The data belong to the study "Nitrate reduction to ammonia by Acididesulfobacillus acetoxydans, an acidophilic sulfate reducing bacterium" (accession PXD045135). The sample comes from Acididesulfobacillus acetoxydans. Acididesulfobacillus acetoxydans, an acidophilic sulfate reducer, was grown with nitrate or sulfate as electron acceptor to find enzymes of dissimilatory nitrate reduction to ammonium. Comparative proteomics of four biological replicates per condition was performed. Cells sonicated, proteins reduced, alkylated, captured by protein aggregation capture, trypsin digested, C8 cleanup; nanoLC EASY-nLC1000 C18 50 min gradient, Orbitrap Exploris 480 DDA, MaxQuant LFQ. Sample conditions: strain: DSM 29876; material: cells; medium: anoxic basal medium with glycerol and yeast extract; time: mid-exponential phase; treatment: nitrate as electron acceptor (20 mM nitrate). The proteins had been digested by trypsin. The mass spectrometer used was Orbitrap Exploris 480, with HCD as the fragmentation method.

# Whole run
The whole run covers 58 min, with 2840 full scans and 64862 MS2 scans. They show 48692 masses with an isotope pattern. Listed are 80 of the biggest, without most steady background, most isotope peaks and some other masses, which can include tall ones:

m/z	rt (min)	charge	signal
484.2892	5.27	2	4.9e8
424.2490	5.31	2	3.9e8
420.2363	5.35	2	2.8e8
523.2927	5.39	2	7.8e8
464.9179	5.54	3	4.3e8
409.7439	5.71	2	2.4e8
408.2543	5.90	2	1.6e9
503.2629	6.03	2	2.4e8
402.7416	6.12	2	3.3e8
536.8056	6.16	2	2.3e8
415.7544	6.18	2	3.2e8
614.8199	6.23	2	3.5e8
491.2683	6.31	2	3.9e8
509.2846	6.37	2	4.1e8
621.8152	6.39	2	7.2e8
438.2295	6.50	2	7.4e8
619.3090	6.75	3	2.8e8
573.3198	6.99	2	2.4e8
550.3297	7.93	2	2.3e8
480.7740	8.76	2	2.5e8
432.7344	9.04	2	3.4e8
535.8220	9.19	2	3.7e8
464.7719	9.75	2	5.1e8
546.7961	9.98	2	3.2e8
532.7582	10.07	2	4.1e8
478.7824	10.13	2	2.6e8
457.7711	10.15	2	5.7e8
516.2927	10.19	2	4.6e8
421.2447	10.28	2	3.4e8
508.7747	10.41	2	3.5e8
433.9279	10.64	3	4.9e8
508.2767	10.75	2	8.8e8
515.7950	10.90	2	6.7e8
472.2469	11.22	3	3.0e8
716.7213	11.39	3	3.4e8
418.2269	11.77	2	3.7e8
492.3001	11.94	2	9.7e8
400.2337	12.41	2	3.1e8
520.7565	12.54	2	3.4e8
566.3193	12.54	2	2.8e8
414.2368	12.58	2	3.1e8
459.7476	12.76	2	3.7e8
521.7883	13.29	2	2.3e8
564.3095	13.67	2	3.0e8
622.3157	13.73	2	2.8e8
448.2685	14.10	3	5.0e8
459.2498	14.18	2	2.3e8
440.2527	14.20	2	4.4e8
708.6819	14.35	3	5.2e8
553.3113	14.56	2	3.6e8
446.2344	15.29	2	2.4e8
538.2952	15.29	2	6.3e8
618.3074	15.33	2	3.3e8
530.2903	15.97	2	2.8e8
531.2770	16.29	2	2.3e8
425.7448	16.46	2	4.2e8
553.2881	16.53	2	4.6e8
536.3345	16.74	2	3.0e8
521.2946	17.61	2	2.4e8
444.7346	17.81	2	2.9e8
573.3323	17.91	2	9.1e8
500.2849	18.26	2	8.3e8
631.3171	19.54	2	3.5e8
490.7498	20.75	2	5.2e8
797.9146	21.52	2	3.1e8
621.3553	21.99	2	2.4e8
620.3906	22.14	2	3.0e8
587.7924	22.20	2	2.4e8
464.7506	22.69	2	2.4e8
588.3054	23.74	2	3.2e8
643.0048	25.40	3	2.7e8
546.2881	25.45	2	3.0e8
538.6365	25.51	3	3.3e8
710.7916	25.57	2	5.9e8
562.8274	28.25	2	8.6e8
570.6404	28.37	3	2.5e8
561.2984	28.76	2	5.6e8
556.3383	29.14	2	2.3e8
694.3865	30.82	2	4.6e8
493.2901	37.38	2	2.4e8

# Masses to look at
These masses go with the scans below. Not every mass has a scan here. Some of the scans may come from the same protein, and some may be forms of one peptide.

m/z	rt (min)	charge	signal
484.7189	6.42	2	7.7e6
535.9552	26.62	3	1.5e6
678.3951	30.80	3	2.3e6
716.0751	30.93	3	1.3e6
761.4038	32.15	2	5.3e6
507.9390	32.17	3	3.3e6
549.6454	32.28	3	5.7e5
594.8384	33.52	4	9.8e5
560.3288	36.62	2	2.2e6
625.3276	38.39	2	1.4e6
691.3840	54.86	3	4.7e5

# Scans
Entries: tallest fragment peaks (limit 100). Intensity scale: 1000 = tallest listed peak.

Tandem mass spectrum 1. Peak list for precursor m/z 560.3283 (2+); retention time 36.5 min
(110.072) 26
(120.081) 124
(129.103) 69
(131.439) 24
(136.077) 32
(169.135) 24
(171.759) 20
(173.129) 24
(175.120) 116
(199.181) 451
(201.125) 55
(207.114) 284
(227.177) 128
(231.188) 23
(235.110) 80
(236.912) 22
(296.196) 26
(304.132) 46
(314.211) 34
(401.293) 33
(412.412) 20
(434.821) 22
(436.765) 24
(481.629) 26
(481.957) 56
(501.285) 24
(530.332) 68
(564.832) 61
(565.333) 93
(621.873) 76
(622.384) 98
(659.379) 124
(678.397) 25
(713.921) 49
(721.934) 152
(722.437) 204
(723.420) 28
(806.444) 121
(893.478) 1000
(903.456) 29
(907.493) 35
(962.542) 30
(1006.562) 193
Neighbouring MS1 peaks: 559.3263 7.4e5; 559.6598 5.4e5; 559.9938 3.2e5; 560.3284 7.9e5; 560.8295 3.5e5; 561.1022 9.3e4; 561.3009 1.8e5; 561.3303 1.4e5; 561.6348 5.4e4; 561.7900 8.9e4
Leading candidate: ILSFEEILR - 99%
Protein: GTP 3',8-cyclase (moaA, A0A8S0X4F2)
Fragment ions:
  175.120 y1
  401.293 y3
  530.332 y4
  659.379 y5
  806.444 y6
  893.478 y7
  1006.562 y8
  227.177 b2
  314.211 b3
  296.196 b3-H2O
  199.181 a2
  173.129 internal LS-CO
  201.125 internal LS
  207.114 internal SF-CO
  235.110 internal SF
  120.081 immonium F

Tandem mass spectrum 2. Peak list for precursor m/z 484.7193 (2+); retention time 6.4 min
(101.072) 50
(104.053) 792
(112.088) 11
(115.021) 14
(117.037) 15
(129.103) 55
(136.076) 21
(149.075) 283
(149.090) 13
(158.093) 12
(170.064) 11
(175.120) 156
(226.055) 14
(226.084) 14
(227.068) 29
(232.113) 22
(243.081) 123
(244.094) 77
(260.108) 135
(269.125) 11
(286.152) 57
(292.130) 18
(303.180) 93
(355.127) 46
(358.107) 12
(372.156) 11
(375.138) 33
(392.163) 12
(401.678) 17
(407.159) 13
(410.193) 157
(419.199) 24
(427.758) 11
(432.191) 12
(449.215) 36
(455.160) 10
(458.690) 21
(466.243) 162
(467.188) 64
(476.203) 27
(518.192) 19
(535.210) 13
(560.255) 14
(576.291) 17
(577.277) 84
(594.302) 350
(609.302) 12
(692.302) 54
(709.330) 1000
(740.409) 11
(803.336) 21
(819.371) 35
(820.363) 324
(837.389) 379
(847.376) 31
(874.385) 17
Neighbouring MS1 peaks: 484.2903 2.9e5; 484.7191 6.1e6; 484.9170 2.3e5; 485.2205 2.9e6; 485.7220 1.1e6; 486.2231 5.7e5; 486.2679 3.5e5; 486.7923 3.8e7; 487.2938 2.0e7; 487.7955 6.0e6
Leading candidate: MQDQYQR - 99%
Protein: GTP 3',8-cyclase (moaA, A0A8S0X4F2)
Fragment ions:
  175.120 y1
  303.180 y2
  466.243 y3
  594.302 y4
  709.330 y5
  837.389 y6
  419.199 y6++
  260.108 b2
  375.138 b3
  158.093 y1-NH3
  286.152 y2-NH3
  449.215 y3-NH3
  576.291 y4-H2O
  577.277 y4-NH3
  692.302 y5-NH3
  819.371 y6-H2O
  820.363 y6-NH3
  410.193 y6-H2O++
  243.081 b2-NH3
  358.107 b3-NH3
  232.113 a2
  476.203 prec-NH3++
  244.094 internal QD
  292.130 internal QY
  372.156 internal QDQ
  407.159 internal DQY
  101.072 immonium Q
  104.053 immonium M
  112.088 immonium R-NH3
  136.076 immonium Y

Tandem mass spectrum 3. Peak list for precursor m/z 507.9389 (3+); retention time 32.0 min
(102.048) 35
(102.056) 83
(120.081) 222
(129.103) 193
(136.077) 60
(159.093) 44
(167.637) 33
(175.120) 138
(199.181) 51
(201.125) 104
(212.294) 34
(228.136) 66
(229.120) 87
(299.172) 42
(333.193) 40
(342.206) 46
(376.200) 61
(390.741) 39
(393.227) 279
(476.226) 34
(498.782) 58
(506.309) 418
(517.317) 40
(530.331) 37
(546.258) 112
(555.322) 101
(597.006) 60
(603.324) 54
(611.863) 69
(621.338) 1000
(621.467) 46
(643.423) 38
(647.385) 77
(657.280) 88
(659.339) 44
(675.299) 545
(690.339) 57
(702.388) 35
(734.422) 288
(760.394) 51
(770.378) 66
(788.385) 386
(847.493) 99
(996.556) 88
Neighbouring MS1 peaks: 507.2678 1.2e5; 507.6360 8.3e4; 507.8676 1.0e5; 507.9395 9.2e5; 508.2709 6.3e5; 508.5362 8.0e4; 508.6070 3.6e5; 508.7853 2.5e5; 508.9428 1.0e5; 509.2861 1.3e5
Leading candidate: SGKSDAELLDIFAR - 99%
Protein: GTP 3',8-cyclase (moaA, A0A8S0X4F2)
Fragment ions:
  175.120 y1
  393.227 y3
  506.309 y4
  621.338 y5
  734.422 y6
  546.258 b6
  675.299 b7
  788.385 b8
  376.200 y3-NH3
  603.324 y5-H2O
  657.280 b7-H2O
  770.378 b8-H2O
  760.394 a8
  201.125 internal LD-CO
  229.120 internal LD
  342.206 internal LLD
  102.056 immonium E
  120.081 immonium F
Probably mixed in: AGVALISEHIELLR (3+, m/z 507.63): b3 228.136, b4 299.172, y4 530.331, y8 996.556

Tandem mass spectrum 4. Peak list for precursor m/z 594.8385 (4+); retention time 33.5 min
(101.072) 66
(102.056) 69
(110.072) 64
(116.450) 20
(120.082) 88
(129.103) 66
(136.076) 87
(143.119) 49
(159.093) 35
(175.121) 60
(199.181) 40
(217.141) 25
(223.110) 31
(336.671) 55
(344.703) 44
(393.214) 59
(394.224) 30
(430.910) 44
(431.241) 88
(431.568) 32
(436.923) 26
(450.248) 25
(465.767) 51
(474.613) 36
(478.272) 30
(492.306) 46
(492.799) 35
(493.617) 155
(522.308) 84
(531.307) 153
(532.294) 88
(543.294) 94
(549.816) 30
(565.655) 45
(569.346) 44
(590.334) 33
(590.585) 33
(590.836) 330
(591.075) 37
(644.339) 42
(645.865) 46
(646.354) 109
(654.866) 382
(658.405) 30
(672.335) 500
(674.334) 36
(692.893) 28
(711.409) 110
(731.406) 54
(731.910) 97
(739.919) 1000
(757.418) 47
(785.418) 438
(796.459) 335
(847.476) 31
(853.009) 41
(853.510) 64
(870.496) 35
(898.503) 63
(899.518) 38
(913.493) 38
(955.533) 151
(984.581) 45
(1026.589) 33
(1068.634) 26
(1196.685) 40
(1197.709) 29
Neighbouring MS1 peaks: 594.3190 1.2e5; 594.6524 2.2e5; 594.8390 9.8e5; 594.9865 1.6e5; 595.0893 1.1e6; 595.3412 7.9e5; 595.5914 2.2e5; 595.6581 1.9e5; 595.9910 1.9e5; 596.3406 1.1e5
Leading candidate: VRDTAELLGIQHLLERPPYR - 99%
Protein: ABC transporter (DEACI_1323, A0A8S0X4A8)
Fragment ions:
  175.121 y1
  532.294 y4
  344.703 y5++
  465.767 y7++
  522.308 y8++
  590.836 y9++
  394.224 y9+++
  654.866 y10++
  711.409 y11++
  474.613 y11+++
  739.919 y12++
  493.617 y12+++
  796.459 y13++
  531.307 y13+++
  853.009 y14++
  543.294 b5
  672.335 b6
  336.671 b6++
  785.418 b7
  393.214 b7++
  898.503 b8
  955.533 b9
  478.272 b9++
  1068.634 b10
  1196.685 b11
  913.493 y7-NH3
  1026.589 y8-NH3
  645.865 y10-H2O++
  646.354 y10-NH3++
  731.406 y12-NH3++
  120.082 b2-NH3++
  644.339 a6
  590.334 prec-H2O++++
  590.585 prec-NH3++++
  101.072 immonium Q
  102.056 immonium E
  110.072 immonium H
  136.076 immonium Y
  853.510 y14++ M+1

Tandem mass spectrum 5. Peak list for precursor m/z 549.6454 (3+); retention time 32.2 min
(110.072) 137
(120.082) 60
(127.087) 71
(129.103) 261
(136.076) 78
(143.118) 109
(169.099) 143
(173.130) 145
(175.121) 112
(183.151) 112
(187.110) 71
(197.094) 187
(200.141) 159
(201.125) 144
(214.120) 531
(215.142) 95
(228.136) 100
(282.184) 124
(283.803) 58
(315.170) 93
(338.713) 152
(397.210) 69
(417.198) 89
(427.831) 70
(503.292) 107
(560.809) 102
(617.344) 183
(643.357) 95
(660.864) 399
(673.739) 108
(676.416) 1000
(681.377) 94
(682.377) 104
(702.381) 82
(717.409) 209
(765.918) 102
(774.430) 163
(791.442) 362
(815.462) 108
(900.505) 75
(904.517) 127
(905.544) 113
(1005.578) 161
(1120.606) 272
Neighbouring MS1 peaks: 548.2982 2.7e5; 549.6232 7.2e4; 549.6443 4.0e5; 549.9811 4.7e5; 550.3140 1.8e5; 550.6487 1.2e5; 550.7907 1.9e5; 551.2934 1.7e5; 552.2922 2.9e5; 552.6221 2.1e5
Leading candidate: VNISLDTLDPLRYK - 99%
Protein: GTP 3',8-cyclase (moaA, A0A8S0X4F2)
Fragment ions:
  676.416 y5
  338.713 y5++
  791.442 y6
  1005.578 y8
  503.292 y8++
  1120.606 y9
  560.809 y9++
  617.344 y10++
  660.864 y11++
  717.409 y12++
  774.430 y13++
  214.120 b2
  129.103 y1-H2O
  765.918 y13-NH3++
  197.094 b2-NH3
  397.210 b4-NH3
  173.130 internal IS-CO
  200.141 internal NI-CO
  201.125 internal IS
  215.142 internal TL
  228.136 internal NI
  315.170 internal NIS
  417.198 internal SLDT
  136.076 immonium Y

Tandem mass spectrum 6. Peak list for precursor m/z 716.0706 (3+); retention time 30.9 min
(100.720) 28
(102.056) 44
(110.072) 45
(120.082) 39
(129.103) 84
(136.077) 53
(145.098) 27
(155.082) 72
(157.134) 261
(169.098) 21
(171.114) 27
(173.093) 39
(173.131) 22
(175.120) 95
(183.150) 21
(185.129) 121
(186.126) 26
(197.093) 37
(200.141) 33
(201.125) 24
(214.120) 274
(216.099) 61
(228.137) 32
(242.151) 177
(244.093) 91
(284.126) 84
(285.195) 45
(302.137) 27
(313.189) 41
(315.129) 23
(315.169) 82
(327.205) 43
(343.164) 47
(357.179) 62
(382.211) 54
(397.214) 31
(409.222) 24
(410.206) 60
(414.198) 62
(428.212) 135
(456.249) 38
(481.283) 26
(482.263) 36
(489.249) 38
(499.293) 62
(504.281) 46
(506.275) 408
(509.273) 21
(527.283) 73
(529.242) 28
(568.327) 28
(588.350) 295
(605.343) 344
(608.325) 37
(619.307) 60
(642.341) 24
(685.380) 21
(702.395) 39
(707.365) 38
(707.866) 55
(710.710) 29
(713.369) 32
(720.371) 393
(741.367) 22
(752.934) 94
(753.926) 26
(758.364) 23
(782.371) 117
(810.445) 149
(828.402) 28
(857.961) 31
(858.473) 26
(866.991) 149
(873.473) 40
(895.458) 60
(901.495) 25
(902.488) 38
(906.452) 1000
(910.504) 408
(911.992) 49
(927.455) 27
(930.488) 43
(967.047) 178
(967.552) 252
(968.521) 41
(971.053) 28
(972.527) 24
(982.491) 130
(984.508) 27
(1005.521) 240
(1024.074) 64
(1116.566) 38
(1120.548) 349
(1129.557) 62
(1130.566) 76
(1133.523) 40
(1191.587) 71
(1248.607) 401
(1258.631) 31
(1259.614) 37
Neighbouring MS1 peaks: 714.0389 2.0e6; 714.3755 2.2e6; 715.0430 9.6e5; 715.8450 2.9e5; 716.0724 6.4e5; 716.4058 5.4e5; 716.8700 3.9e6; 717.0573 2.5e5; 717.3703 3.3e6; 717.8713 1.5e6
Compared with scan 5, the neutral mass is about 499.28 Da heavier. The peaks in common include scan 5's b2. Moved by the same mass, divided by the ion's charge: that scan's y5++ to 588.350 (y9++ here), y8++ to 752.934 (y12++ here), y9++ to 810.445 (y13++ here), y10++ to 866.991 (y14++ here), y11++ to 910.504 (y15++ here).
Leading candidate: VNISLDTLDPLRYKEITR - 99%
Protein: GTP 3',8-cyclase (moaA, A0A8S0X4F2)
Fragment ions:
  175.120 y1
  588.350 y9++
  752.934 y12++
  810.445 y13++
  866.991 y14++
  910.504 y15++
  967.047 y16++
  1024.074 y17++
  214.120 b2
  327.205 b3
  642.341 b6
  858.473 y14-NH3++
  901.495 y15-H2O++
  197.093 b2-NH3
  397.214 b4-NH3
  186.126 a2
  315.169 internal NIS
  102.056 immonium E
  136.077 immonium Y
  967.552 y16++ M+1
Probably mixed in: ALGADVWDVPAYR (2+, m/z 716.87): b2 185.129, b3 242.151, b4 313.189, y3 409.222, y4 506.275, b6 527.283, y5 605.343, b7 713.369, y6 720.371, y7 906.452, y8 1005.521, y9 1120.548, y10 1191.587, y11 1248.607

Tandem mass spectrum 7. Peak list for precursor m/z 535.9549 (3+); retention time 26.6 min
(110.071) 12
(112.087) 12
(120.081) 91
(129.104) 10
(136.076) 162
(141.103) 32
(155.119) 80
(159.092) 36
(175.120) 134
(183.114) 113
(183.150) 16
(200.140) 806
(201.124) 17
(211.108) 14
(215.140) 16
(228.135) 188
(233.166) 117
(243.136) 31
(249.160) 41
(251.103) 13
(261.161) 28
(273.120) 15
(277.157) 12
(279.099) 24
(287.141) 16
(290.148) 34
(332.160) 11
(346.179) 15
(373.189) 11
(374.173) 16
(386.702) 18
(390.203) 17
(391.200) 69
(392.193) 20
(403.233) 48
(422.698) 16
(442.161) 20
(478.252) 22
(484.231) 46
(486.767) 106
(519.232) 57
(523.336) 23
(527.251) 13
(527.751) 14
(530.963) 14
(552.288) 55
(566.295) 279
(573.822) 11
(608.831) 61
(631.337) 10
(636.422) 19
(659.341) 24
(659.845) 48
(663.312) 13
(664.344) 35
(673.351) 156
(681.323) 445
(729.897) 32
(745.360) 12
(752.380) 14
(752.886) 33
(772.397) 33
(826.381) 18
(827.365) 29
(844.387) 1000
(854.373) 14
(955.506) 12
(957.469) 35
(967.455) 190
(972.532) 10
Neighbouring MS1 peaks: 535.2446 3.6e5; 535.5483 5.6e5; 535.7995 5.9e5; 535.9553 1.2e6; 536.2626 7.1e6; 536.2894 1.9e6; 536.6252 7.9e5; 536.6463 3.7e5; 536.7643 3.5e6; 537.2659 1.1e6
Leading candidate: FIELMPIGTGSERR - 90%
Protein: GTP 3',8-cyclase (moaA, A0A8S0X4F2)
Fragment ions:
  175.120 y1
  972.532 y9
  486.767 y9++
  552.288 y10++
  608.831 y11++
  673.351 y12++
  729.897 y13++
  261.161 b2
  390.203 b3
  745.360 y7-NH3
  955.506 y9-NH3
  478.252 y9-NH3++
  664.344 y12-H2O++
  233.166 a2
  112.087 immonium R-NH3
  120.081 immonium F
Probably mixed in: NLYDYIDR (2+, m/z 536.26): b2 228.135, y2 290.148, b3 391.200, y3 403.233, y4 566.295, y5 681.323, y6 844.387, y7 957.469

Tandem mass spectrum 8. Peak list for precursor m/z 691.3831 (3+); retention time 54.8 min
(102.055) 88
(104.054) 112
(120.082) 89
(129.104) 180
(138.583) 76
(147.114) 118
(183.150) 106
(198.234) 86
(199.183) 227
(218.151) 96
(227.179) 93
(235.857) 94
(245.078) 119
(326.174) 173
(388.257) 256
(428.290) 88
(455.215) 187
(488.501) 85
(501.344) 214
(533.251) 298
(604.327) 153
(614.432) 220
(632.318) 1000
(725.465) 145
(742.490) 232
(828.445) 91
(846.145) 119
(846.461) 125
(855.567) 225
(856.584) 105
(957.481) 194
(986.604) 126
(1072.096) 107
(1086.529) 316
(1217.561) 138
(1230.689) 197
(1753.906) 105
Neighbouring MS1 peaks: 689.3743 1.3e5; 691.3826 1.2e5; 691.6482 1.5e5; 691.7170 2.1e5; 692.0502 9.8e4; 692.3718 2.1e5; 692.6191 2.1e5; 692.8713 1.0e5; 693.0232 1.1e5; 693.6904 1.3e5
Leading candidate: RNDFVPIDEMIQLLGLAK - 99%
Protein: GTP 3',8-cyclase (moaA, A0A8S0X4F2)
Fragment ions:
  147.114 y1
  218.151 y2
  388.257 y4
  501.344 y5
  614.432 y6
  742.490 y7
  855.567 y8
  428.290 y8++
  986.604 y9
  1230.689 y11
  533.251 b4
  632.318 b5
  957.481 b8
  1086.529 b9
  1217.561 b10
  129.104 y1-H2O
  725.465 y7-NH3
  604.327 a5
  199.183 internal LL-CO
  227.179 internal LL
  245.078 internal DE
  326.174 internal PID
  455.215 internal PIDE
  102.055 immonium E
  104.054 immonium M
  120.082 immonium F

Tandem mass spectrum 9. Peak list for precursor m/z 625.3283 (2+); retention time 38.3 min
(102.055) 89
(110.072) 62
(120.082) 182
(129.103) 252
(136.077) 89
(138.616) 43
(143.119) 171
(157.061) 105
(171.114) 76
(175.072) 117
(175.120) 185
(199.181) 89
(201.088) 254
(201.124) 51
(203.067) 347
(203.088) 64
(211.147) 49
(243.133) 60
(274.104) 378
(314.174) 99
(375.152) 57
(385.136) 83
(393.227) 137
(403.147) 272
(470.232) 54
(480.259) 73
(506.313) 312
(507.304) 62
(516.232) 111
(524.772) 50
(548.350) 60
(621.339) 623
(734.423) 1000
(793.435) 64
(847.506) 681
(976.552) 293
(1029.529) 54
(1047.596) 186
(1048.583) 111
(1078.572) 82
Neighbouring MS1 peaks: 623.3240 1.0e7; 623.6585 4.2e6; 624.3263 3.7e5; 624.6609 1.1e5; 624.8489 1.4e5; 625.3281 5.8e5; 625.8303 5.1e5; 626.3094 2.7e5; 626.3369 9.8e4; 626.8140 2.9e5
Relative to scan 3, this peptide measures about 272.15 Da lighter. The peaks in common include that scan's y1, y3, y4, y5 and y6. Shifted by that mass: that scan's b6 to 274.104 (b3 here), b7 to 403.147 (b4 here), b8 to 516.232 (b5 here).
Leading candidate: SDAELLDIFAR - 99%
Protein: GTP 3',8-cyclase (moaA, A0A8S0X4F2)
Fragment ions:
  175.120 y1
  393.227 y3
  506.313 y4
  621.339 y5
  734.423 y6
  847.506 y7
  976.552 y8
  1047.596 y9
  203.067 b2
  274.104 b3
  403.147 b4
  516.232 b5
  480.259 y8-NH3++
  385.136 b4-H2O
  175.072 a2
  375.152 a4
  201.088 internal AE
  243.133 internal EL
  314.174 internal AEL
  102.055 immonium E
  120.082 immonium F

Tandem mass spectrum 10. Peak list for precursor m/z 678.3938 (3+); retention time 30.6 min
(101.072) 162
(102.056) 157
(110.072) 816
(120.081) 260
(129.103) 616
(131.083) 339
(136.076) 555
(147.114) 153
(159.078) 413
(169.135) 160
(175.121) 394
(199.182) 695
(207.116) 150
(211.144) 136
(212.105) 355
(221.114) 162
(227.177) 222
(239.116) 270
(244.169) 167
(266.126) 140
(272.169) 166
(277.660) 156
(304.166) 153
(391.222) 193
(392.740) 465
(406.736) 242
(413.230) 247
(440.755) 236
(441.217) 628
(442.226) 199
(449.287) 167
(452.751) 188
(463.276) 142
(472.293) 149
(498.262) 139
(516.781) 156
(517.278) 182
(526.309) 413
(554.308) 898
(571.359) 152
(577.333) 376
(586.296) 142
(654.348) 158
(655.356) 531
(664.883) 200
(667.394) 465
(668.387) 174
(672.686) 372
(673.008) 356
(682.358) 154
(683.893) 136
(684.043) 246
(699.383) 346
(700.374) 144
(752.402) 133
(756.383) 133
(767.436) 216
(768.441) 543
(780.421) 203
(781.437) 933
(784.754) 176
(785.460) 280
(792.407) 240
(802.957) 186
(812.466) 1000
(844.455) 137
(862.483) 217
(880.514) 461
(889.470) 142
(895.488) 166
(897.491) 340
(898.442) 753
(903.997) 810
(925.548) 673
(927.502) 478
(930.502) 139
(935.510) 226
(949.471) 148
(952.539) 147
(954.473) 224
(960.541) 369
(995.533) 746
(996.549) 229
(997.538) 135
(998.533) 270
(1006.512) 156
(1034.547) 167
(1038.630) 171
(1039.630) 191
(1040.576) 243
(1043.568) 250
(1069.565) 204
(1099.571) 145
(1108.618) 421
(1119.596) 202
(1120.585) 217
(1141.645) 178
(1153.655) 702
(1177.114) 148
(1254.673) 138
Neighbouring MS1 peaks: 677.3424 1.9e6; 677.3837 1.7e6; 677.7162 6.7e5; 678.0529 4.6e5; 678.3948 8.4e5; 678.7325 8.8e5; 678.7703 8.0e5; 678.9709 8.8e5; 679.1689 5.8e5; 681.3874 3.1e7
Leading candidate: ILSDRNLLLDVNLIHER - 99%
Protein: ABC transporter (DEACI_1323, A0A8S0X4A8)
Fragment ions:
  175.121 y1
  304.166 y2
  441.217 y3
  221.114 y3++
  554.308 y4
  277.660 y4++
  667.394 y5
  781.437 y6
  391.222 y6++
  880.514 y7
  440.755 y7++
  995.533 y8
  498.262 y8++
  1108.618 y9
  802.957 y13++
  903.997 y15++
  960.541 y16++
  227.177 b2
  699.383 b6
  812.466 b7
  406.736 b7++
  925.548 b8
  463.276 b8++
  1038.630 b9
  1153.655 b10
  577.333 b10++
  683.893 b12++
  212.105 y3-H2O++
  862.483 y7-H2O
  895.488 y15-NH3++
  682.358 b6-NH3
  199.182 a2
  102.056 immonium E
  110.072 immonium H
  1039.630 b9 M+1
Probably mixed in: SALPNSEILIHQPLIGGHGLSGQATEIEIHTR (5+, m/z 678.57): b2 159.078, y3 413.230, y4 526.309, y5 655.356, y6 768.441, y8 998.533, y9 1069.565

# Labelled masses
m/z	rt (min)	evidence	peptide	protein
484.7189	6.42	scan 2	MQDQYQR	moaA
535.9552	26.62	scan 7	FIELMPIGTGSERR	moaA
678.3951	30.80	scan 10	ILSDRNLLLDVNLIHER	ABC transporter (A0A8S0X4A8)
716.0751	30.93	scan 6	VNISLDTLDPLRYKEITR	moaA
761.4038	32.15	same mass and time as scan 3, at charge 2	SGKSDAELLDIFAR	moaA
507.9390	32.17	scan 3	SGKSDAELLDIFAR	moaA
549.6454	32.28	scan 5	VNISLDTLDPLRYK	moaA
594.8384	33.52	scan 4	VRDTAELLGIQHLLERPPYR	ABC transporter (A0A8S0X4A8)
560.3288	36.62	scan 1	ILSFEEILR	moaA
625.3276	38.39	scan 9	SDAELLDIFAR	moaA
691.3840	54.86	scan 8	RNDFVPIDEMIQLLGLAK	moaA

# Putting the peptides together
- Scans 1, 2, 3, 5, 6, 7, 8 and 9: 8 peptides of GTP 3',8-cyclase (moaA, A0A8S0X4F2). These scans cover residues 1-7, 41-49, 115-132, 185-215 and 283-296 of its 323 residues.
- Scans 4 and 10: 2 peptides of ABC transporter (DEACI_1323, A0A8S0X4A8). These scans cover residues 128-147 and 235-251 of its 263 residues.